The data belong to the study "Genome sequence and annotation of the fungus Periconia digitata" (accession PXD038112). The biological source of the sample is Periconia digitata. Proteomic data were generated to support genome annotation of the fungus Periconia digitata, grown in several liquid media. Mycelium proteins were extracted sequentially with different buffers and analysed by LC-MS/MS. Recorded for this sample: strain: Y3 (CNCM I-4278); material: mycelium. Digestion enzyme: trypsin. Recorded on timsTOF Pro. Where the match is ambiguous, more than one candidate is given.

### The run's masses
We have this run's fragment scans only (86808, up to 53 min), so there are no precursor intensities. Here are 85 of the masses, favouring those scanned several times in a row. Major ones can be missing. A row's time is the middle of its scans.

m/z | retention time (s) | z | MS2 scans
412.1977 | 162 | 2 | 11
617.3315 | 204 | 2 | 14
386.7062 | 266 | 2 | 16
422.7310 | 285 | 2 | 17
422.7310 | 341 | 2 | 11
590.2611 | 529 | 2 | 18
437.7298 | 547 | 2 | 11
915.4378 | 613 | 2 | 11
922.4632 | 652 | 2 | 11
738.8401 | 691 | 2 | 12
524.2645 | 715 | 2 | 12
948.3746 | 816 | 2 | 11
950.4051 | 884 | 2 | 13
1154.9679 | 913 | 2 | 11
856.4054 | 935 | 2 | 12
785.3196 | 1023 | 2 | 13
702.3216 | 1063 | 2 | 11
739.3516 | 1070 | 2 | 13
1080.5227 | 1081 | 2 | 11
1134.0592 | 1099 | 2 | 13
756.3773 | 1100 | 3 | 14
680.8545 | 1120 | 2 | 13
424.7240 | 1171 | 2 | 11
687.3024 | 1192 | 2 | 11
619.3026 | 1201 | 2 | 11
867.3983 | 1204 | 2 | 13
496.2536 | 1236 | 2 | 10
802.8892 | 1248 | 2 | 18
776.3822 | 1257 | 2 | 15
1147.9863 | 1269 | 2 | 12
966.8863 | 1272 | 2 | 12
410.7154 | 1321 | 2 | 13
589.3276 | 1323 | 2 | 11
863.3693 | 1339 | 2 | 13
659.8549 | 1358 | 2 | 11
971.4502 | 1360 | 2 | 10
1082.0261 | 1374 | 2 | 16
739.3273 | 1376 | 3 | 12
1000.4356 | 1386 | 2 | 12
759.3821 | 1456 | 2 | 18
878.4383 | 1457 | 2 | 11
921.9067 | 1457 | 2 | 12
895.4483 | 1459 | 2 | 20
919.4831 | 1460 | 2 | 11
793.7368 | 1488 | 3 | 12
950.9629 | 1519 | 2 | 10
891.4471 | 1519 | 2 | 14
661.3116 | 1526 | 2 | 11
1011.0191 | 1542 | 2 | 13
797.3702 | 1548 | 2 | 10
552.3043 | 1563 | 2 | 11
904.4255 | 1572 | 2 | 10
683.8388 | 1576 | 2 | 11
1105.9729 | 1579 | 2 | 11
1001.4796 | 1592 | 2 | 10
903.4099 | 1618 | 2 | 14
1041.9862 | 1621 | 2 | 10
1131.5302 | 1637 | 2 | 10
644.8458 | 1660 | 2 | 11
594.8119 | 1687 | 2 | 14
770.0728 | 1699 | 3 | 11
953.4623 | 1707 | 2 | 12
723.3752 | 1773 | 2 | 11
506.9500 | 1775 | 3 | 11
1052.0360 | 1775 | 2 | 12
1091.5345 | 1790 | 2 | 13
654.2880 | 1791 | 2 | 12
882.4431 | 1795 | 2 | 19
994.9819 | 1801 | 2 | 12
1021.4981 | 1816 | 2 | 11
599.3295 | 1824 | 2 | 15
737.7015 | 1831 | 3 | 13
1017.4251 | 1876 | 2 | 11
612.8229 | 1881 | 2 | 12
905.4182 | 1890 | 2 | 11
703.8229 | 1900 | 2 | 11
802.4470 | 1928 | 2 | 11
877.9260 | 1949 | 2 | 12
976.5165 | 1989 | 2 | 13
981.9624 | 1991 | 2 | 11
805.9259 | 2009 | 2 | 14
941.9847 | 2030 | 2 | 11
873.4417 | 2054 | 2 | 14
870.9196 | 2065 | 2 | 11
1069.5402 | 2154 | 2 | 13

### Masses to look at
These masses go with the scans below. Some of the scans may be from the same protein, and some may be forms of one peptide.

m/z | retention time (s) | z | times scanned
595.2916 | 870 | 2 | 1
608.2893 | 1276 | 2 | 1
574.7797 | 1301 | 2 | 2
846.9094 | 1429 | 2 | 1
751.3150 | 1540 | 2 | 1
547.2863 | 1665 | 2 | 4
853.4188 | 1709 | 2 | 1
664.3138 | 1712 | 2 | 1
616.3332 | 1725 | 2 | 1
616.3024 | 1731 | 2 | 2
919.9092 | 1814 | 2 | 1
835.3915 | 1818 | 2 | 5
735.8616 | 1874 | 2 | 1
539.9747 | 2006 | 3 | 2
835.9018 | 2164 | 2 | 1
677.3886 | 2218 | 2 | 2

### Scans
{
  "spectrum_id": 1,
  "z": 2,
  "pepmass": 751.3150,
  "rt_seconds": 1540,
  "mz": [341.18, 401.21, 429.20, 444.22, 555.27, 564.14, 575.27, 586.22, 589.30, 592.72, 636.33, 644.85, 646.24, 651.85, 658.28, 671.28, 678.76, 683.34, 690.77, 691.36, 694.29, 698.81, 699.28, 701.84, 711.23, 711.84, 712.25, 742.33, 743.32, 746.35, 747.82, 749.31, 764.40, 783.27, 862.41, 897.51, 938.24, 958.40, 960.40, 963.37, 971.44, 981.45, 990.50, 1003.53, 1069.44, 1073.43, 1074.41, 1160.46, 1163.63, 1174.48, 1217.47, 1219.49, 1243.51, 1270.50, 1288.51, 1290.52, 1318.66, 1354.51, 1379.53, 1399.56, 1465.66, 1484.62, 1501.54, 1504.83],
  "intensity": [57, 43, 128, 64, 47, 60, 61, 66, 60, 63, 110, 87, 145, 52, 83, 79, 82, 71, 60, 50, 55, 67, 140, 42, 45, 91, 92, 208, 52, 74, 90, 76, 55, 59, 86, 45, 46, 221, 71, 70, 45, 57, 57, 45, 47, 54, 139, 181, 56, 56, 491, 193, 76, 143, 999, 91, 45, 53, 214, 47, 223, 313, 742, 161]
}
Peptide call: NVAGSDGSEMEMFK
Confidence in the match: 0.90
From: Cleft lip and palate transmembrane 1 (PDIGIT_LOCUS4137, A0A9W4XN31)
Labelled peaks:
y12	1288.51
y11	1217.47
y8	958.40
y10	1160.46
y12-18	1270.50
b5	429.20
b8-17	671.28
y13^2	694.29
y9	1073.43
a5	401.21

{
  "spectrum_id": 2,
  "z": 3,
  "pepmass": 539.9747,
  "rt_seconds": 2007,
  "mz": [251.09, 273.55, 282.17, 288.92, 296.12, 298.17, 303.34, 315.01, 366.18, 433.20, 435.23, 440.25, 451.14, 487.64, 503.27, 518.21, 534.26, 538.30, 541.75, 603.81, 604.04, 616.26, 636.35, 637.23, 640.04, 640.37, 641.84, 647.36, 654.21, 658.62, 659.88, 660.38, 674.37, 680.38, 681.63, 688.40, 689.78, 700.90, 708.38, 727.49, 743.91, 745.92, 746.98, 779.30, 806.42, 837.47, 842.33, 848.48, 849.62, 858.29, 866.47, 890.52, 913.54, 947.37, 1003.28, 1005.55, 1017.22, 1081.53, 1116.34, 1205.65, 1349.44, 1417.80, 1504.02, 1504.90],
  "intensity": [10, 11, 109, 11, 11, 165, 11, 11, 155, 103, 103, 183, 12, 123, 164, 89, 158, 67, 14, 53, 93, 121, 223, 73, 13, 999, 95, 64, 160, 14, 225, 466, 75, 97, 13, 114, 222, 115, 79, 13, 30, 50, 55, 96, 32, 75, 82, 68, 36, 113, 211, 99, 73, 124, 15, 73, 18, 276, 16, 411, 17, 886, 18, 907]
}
Peptide call: LSVISIDHLPSALPR
Confidence in the match: 0.90
From: Saccharopine dehydrogenase [NAD(+), L-lysine-forming] (PDIGIT_LOCUS7185, A0A9W4XQU5)
Labelled peaks:
y6	640.37
y13	1417.80
y11	1205.65
y12^2	659.88
y12^3	440.25
y9^2	503.27
internal IDH	366.18
y13-17^2	700.90
b3-18	282.17
internal HLPS	435.23
y8	890.52
y9	1005.55
b10^2	538.30
y14-18^2	743.91

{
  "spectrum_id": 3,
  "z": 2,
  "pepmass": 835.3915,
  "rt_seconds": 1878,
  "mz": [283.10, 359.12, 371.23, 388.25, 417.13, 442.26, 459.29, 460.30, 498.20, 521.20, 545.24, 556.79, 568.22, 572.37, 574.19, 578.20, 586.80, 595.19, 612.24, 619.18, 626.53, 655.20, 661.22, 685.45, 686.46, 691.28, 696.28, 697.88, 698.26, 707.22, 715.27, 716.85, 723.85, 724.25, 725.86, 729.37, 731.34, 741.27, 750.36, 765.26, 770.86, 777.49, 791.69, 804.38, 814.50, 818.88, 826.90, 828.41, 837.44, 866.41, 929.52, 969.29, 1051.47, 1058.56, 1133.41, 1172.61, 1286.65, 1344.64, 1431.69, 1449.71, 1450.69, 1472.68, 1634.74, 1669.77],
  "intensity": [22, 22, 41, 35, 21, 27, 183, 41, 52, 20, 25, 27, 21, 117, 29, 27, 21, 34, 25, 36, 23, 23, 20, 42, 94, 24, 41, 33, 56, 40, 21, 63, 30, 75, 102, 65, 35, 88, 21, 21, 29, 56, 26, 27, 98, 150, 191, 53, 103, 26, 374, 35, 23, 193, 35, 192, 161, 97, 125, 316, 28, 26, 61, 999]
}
Peptide call: GYYNNEDELIAQLK
Confidence in the match: 0.99
From: Saccharopine dehydrogenase [NAD(+), L-lysine-forming] (PDIGIT_LOCUS7185, A0A9W4XQU5)
Labelled peaks:
y8	929.52
y12	1449.71
y9	1058.56
y10	1172.61
parent-17^2	826.90
y4	459.29
y11	1286.65
y12-18	1431.69
y5	572.37
y7	814.50
b6	741.27
b6-17	724.25
y12-17^2	716.85
b4	498.20
y6	685.45
y3-17	371.23
y3	388.25
y4-17	442.26
b5	612.24
y10^2	586.80

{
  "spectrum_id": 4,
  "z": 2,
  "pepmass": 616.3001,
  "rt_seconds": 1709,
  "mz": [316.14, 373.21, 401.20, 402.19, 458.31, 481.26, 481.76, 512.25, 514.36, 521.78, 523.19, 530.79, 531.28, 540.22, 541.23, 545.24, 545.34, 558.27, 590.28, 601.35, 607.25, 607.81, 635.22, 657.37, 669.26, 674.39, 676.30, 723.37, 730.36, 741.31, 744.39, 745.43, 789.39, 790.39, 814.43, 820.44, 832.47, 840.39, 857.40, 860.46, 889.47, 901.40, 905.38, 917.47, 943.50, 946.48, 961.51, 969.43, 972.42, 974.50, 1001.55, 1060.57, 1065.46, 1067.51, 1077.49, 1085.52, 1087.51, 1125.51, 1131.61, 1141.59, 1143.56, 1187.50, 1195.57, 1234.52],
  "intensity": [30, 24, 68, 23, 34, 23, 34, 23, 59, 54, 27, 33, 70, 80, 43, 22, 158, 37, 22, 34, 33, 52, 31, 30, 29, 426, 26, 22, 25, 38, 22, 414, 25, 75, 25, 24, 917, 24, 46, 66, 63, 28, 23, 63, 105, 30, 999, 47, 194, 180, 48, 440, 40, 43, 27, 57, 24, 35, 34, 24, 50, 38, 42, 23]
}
Peptide call: EQGGWESVLAR
Confidence in the match: 0.99
From: Saccharopine dehydrogenase [NAD(+), L-lysine-forming] (PDIGIT_LOCUS7185, A0A9W4XQU5)
Labelled peaks:
y6	674.39
y9	974.50
y5	545.34
b5-18	540.22
y7	860.46
y8	917.47
y10-17	1085.52
b9-17	969.43
y4	458.31
y6-17	657.37
b6-18	669.26

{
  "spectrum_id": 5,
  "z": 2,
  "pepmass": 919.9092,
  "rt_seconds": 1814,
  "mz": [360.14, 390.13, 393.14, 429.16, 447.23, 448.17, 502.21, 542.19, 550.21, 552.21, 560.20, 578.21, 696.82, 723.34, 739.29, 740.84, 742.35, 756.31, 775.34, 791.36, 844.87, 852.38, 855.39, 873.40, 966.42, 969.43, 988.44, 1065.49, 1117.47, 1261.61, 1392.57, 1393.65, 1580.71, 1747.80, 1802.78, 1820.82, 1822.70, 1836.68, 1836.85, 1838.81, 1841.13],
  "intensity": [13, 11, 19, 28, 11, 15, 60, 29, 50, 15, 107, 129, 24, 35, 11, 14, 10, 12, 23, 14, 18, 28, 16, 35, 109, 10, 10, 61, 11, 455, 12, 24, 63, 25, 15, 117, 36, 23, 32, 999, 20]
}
Peptide call: unknown

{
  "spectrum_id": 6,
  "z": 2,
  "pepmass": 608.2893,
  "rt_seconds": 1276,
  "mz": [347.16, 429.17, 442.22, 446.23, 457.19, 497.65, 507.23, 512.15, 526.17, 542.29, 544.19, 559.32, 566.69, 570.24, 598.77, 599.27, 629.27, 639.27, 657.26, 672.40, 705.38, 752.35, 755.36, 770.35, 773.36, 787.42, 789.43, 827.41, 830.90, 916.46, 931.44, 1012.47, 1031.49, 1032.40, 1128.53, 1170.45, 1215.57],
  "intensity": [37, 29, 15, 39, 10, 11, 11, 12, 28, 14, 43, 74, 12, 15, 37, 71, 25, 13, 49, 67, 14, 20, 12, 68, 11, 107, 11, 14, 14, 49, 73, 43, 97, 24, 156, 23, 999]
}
Peptide call: SPDEDIIVDGR
Confidence in the match: 0.99
From: Phenylalanine ammonia-lyase (PDIGIT_LOCUS10626, A0A9W4ULH6)
Labelled peaks:
parent	1215.57
y10	1128.53
y7	787.42
y9	1031.49
y5	559.32
b7	770.35
y6	672.40
b6	657.26
y8	916.46
b5	544.19
y4	446.23
y3	347.16
b5-18	526.17
a6	629.27
b7-18	752.35
y5-17	542.29
b6-18	639.27

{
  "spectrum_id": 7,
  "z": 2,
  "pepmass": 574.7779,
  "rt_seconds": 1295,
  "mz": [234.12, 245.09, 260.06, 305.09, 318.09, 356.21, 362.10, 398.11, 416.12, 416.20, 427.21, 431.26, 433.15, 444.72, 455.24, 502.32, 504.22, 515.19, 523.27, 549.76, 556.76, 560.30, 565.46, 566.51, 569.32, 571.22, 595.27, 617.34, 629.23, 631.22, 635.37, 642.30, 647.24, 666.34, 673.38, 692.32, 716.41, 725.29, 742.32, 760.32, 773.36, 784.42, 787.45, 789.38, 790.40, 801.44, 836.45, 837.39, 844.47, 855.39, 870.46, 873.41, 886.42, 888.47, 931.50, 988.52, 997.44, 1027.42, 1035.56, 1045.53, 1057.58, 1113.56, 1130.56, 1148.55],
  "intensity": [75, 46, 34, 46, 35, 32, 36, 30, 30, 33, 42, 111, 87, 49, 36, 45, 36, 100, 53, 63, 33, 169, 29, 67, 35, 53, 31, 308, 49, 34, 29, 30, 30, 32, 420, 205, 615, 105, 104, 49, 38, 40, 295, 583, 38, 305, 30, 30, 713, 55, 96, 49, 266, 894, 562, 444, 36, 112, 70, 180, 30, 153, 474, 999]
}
Peptide call: C(+57.02)GSGAVDLLEK
Confidence in the match: 0.99
From: Saccharopine dehydrogenase [NAD(+), L-lysine-forming] (PDIGIT_LOCUS7185, A0A9W4XQU5)
Labelled peaks:
parent	1148.55
y8	844.47
y6	716.41
y9	931.50
y10	988.52
y5	617.34
y7	787.45
b5	433.15
b9-18	855.39
b9	873.41
b8	760.32
b7-18	629.23
b3	305.09
y4	502.32
internal LLE	356.21
b7	647.24

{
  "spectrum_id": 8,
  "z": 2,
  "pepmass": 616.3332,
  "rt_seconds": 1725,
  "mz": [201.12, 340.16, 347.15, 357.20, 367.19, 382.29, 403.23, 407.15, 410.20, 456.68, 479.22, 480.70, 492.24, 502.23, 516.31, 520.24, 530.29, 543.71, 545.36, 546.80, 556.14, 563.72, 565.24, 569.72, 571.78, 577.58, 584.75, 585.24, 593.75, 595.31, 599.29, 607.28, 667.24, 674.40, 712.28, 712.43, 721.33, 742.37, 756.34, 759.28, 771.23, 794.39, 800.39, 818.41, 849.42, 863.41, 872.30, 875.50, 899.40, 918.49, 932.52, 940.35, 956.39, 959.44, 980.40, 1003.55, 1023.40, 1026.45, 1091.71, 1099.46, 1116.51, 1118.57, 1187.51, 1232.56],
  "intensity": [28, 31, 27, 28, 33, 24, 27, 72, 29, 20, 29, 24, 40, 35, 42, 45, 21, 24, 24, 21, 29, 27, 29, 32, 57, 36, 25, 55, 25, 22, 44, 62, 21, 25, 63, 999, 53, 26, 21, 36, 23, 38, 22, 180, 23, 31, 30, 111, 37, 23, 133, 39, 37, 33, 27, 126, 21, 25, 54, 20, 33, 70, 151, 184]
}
Peptide call: LDAGYPVLVER
Confidence in the match: 0.99
From: Saccharopine dehydrogenase [NAD(+), L-lysine-forming] (PDIGIT_LOCUS7185, A0A9W4XQU5)
Labelled peaks:
y6	712.43
y8	932.52
y9	1003.55
y7	875.50
internal DAGY	407.15
y10	1118.57
b5	520.24
y4	516.31
a5	492.24
b5-18	502.23
a2	201.12
y3	403.23

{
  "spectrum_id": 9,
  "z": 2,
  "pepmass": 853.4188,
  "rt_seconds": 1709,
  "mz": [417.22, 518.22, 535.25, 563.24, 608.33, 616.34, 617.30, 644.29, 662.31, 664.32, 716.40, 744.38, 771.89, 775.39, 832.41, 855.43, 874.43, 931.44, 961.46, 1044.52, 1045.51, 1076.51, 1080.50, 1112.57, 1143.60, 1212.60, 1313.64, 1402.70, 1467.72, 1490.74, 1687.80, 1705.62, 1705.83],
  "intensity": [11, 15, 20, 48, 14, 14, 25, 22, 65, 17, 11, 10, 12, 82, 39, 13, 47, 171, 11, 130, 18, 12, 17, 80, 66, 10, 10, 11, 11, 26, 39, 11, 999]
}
Peptide call: YGQDVVIGEEAAEAVR
Confidence in the match: 0.90
From: Phenylalanine ammonia-lyase (PDIGIT_LOCUS10626, A0A9W4ULH6)
Labelled peaks:
parent	1705.83
y9	931.44
y10	1044.52
b7	775.39
y11	1143.60
b6	662.31
b5	563.24
y8	874.43
b8	832.41
a5	535.25
y6	616.34
y15^2	771.89
y14-18	1467.72
b9	961.46

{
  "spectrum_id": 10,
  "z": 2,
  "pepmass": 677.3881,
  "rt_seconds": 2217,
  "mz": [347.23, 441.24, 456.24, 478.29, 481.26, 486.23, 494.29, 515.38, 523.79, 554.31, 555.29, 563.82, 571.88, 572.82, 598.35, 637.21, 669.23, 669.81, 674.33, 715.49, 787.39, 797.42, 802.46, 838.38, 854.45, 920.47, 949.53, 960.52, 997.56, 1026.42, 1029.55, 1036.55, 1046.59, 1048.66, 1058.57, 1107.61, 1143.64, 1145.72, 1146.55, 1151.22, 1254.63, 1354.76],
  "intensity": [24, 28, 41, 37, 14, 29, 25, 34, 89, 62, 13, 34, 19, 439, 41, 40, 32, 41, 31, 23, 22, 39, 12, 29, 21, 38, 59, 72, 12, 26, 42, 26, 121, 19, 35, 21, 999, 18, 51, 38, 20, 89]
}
Peptide call: PIPPFVNLESLK
Confidence in the match: 0.70
From: Saccharopine dehydrogenase [NAD(+), L-lysine-forming] (PDIGIT_LOCUS7185, A0A9W4XQU5), if the peptide is right
Labelled peaks:
y10	1143.64
y9	1046.59
y9^2	523.79
y8	949.53
y9-17	1029.55
y10-17^2	563.82
y3	347.23
y7	802.46

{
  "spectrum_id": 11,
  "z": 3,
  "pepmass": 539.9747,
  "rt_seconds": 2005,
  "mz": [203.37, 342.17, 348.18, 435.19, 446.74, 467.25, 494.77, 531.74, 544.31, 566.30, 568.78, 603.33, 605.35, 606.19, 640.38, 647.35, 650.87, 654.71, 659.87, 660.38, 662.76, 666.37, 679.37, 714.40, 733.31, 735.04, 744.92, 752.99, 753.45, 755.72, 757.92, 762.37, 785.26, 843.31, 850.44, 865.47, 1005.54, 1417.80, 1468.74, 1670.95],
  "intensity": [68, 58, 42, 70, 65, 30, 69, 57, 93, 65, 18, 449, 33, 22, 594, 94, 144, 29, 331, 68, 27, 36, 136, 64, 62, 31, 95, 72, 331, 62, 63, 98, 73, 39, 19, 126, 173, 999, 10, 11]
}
The same precursor as scan 2 and at about the same time. The peaks in common include scan 2's y6, y9, y12^2 and y13.
Peptide call: LSVISIDHLPSALPR
Confidence in the match: 0.90
From: Saccharopine dehydrogenase [NAD(+), L-lysine-forming] (PDIGIT_LOCUS7185, A0A9W4XQU5)
Labelled peaks:
y13	1417.80
y6	640.38
y11^2	603.33
y12^2	659.87
y7	753.45
y9	1005.54
y12-18^2	650.87
b8	865.47
y9-17^2	494.77

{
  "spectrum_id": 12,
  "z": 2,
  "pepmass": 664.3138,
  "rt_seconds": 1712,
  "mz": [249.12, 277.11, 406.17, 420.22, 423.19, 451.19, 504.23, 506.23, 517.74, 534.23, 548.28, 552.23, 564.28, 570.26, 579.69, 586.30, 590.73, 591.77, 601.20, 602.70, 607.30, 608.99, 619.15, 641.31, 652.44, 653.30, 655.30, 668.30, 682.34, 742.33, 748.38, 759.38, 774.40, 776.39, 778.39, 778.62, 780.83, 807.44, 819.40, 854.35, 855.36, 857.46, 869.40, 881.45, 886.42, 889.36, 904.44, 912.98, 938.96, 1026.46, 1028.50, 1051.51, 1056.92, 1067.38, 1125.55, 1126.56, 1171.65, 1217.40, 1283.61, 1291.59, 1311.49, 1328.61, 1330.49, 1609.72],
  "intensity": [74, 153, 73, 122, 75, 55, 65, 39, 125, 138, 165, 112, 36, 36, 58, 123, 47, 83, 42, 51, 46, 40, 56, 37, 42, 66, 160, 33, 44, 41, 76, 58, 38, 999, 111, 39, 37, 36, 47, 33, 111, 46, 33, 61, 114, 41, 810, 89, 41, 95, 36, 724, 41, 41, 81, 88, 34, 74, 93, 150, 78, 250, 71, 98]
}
Peptide call: EFFQLDQTGSR
Confidence in the match: 0.99
From: Cleft lip and palate transmembrane 1 (PDIGIT_LOCUS4137, A0A9W4XN31)
Labelled peaks:
y7	776.39
y8	904.44
y9	1051.51
y5	548.28
parent-18^2	655.30
b2	277.11
b4-18	534.23
y9-17^2	517.74
y4	420.22
a2	249.12
b3-18	406.17
y7-17	759.38

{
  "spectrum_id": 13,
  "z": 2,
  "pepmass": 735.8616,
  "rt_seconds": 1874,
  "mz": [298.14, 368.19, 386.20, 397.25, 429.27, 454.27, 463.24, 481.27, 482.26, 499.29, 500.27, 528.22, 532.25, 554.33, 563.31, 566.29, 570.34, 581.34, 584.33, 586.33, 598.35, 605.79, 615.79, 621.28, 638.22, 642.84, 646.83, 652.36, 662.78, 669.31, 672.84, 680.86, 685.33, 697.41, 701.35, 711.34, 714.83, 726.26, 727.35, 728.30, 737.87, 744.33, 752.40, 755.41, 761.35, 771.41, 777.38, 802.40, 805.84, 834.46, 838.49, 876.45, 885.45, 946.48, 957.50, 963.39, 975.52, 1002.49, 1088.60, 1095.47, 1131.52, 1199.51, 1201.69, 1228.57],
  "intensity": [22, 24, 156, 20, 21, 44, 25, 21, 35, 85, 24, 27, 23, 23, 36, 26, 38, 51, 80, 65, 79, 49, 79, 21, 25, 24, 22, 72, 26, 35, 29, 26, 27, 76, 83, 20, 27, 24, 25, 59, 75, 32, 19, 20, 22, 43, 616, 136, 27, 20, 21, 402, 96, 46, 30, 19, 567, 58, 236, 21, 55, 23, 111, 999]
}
Peptide call: ELPEAETPLSHTF
Confidence in the match: 0.35
From: Saccharopine dehydrogenase [NAD(+), L-lysine-forming] (PDIGIT_LOCUS7185, A0A9W4XQU5), if the peptide is right
Labelled peaks:
y11	1228.57
y7	802.40
y6	701.35
y9	1002.49
y10	1131.52
y11-18^2	605.79
b6	669.31
internal PEAET	528.22
parent-17^2	727.35

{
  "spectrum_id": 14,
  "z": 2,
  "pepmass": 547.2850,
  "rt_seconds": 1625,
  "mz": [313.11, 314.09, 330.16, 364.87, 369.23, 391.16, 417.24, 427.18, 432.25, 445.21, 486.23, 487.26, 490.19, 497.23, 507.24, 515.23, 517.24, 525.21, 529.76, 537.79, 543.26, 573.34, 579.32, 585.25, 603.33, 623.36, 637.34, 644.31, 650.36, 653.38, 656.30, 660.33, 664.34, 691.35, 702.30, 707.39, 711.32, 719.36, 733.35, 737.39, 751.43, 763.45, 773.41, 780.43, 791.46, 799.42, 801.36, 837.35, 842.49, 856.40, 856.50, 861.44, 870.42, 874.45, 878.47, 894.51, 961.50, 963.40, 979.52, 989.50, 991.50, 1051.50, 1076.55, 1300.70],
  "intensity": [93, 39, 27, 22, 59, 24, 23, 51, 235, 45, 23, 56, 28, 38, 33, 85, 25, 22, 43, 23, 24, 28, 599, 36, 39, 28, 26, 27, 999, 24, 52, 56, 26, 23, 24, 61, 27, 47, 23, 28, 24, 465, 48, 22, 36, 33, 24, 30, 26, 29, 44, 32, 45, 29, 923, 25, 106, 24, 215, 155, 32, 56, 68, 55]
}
Peptide call: NTDLAFGSLR
Confidence in the match: 0.99
From: Phenylalanine ammonia-lyase (PDIGIT_LOCUS10626, A0A9W4ULH6)
Labelled peaks:
y6	650.36
y8	878.47
y5	579.32
y7	763.45
y4	432.25
y9	979.52
y9-18	961.50
b3-18	313.11
b4-17	427.18
b5-18	497.23
y8-17	861.44
b6-18	644.31
internal TDL	330.16
b7-17	702.30

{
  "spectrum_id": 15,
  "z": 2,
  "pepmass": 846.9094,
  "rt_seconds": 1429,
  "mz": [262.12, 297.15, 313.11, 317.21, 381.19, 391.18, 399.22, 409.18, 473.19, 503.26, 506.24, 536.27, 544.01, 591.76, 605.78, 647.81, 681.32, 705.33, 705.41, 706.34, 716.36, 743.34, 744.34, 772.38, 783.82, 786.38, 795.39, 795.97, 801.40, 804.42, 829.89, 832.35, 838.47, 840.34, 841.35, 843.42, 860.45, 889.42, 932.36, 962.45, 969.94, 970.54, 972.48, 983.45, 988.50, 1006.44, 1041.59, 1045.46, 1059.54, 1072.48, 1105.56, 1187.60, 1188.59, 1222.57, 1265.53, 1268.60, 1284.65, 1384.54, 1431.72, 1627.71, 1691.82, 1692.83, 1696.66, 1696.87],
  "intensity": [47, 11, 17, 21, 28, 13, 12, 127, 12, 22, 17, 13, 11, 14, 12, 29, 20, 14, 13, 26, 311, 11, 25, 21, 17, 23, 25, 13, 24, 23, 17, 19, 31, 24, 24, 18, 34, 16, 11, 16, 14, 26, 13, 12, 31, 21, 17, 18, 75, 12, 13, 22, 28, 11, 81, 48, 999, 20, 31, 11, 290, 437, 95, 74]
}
Peptide call: NFFPQAQQQTADVAK
Confidence in the match: 0.90
From: Cleft lip and palate transmembrane 1 (PDIGIT_LOCUS4137, A0A9W4XN31)
Labelled peaks:
y12	1284.65
parent	1692.83
y13^2	716.36
b3	409.18
y10	1059.54
b2	262.12
y8	860.45
y9	988.50
y13	1431.72
a3	381.19
y11	1187.60
y3	317.21
internal PQAQQQ	681.32
y8-17	843.42
b4	506.24
b6	705.33
b3-18	391.18
b9-17	1072.48

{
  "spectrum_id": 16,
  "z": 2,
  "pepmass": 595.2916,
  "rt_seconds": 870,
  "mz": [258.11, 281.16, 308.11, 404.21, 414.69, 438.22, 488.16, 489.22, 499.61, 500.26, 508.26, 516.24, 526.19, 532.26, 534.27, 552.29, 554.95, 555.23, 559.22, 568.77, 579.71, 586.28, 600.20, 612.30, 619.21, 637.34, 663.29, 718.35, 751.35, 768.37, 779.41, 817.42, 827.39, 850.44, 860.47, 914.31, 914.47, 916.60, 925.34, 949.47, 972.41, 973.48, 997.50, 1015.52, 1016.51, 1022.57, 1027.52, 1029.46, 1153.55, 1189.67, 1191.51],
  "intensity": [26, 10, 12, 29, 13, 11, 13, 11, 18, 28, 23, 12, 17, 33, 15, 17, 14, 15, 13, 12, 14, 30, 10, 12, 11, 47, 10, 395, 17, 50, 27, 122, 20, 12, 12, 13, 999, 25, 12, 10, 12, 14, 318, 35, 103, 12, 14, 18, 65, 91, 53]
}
Peptide call: SSTPVWQGAEK
Confidence in the match: 0.98
From: Saccharopine dehydrogenase [NAD(+), L-lysine-forming] (PDIGIT_LOCUS7185, A0A9W4XQU5)
Labelled peaks:
y8	914.47
y6	718.35
y9-18	997.50
y7	817.42
b7-18	768.37
y9	1015.52
y5	532.26
parent-18^2	586.28
y4	404.21
b3-18	258.11
y9^2	508.26

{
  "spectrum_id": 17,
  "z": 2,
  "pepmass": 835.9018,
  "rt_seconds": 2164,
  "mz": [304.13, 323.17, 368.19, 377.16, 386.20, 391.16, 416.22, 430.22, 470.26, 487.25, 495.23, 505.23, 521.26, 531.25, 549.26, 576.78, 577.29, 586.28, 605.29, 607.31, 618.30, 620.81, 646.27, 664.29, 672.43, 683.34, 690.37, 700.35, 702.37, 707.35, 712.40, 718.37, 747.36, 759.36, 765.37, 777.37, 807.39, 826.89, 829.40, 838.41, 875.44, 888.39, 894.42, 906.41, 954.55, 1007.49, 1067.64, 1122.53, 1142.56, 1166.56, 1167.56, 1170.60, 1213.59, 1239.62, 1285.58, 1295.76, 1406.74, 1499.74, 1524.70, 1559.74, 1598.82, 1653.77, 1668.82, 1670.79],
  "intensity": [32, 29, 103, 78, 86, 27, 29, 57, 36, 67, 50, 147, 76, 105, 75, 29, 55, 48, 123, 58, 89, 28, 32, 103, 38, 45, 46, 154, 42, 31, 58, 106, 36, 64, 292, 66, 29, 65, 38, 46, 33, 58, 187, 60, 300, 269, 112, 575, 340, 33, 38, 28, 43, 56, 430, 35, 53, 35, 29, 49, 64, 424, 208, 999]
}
Peptide call: GGGTLYDLEFLQDDK
Confidence in the match: 0.90
From: Saccharopine dehydrogenase [NAD(+), L-lysine-forming] (PDIGIT_LOCUS7185, A0A9W4XQU5)
Labelled peaks:
y9	1122.53
y10	1285.58
y6	765.37
y8	1007.49
y7	894.42
y4	505.23
b6-18	531.25
b5-18	368.19
b7	664.29
y5	618.30
b5	386.20
y3	377.16
a6	521.26
b6	549.26
b8	777.37
parent-18^2	826.89
b8-18	759.36
b9	906.41
b9-18	888.39
b11 iso1	1167.56
y6-18	747.36
y12	1499.74
b11	1166.56
b7-18	646.27
y14^2	807.39
b14	1524.70
Likely also present: TFQDILPGQAVILEK (2+, m/z 836.46): b5 605.29, y6 672.43, b6 718.37, y9 954.55, y10 1067.64

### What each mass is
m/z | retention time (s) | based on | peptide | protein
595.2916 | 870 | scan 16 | SSTPVWQGAEK | Saccharopine dehydrogenase [NAD(+), L-lysine-forming] (A0A9W4XQU5)
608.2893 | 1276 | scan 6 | SPDEDIIVDGR | Phenylalanine ammonia-lyase (A0A9W4ULH6)
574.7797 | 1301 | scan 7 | C(+57.02)GSGAVDLLEK | Saccharopine dehydrogenase [NAD(+), L-lysine-forming] (A0A9W4XQU5)
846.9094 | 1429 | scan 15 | NFFPQAQQQTADVAK | Cleft lip and palate transmembrane 1 (A0A9W4XN31)
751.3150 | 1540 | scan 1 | NVAGSDGSEMEMFK | Cleft lip and palate transmembrane 1 (A0A9W4XN31)
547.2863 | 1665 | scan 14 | NTDLAFGSLR | Phenylalanine ammonia-lyase (A0A9W4ULH6)
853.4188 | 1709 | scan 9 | YGQDVVIGEEAAEAVR | Phenylalanine ammonia-lyase (A0A9W4ULH6)
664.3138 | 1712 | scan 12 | EFFQLDQTGSR | Cleft lip and palate transmembrane 1 (A0A9W4XN31)
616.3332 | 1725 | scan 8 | LDAGYPVLVER | Saccharopine dehydrogenase [NAD(+), L-lysine-forming] (A0A9W4XQU5)
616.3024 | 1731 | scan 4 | EQGGWESVLAR | Saccharopine dehydrogenase [NAD(+), L-lysine-forming] (A0A9W4XQU5)
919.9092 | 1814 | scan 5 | unlabelled | -
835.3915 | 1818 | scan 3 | GYYNNEDELIAQLK | Saccharopine dehydrogenase [NAD(+), L-lysine-forming] (A0A9W4XQU5)
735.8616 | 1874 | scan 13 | ELPEAETPLSHTF (only a guess) | Saccharopine dehydrogenase [NAD(+), L-lysine-forming] (A0A9W4XQU5), if the peptide is right
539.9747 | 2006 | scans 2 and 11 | LSVISIDHLPSALPR | Saccharopine dehydrogenase [NAD(+), L-lysine-forming] (A0A9W4XQU5)
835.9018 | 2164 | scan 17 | GGGTLYDLEFLQDDK | Saccharopine dehydrogenase [NAD(+), L-lysine-forming] (A0A9W4XQU5)
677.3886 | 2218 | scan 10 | PIPPFVNLESLK (uncertain) | Saccharopine dehydrogenase [NAD(+), L-lysine-forming] (A0A9W4XQU5), if the peptide is right

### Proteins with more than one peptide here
- Scans 1, 12 and 15: 3 peptides of Cleft lip and palate transmembrane 1 (PDIGIT_LOCUS4137, A0A9W4XN31). These scans cover residues 78-92, 291-301 and 373-386 of its 699 residues.
- Scans 2, 3, 4, 7, 8, 11, 16 and 17: 7 peptides of Saccharopine dehydrogenase [NAD(+), L-lysine-forming] (PDIGIT_LOCUS7185, A0A9W4XQU5). These scans cover residues 30-40, 104-114, 118-132, 178-191, 216-226, 324-338 and 359-369 of its 387 residues. Scans 10 and 13 may belong here too.
- Scans 6, 9 and 14: 3 peptides of Phenylalanine ammonia-lyase (PDIGIT_LOCUS10626, A0A9W4ULH6). These scans cover residues 23-33, 46-61 and 63-72 of its 708 residues.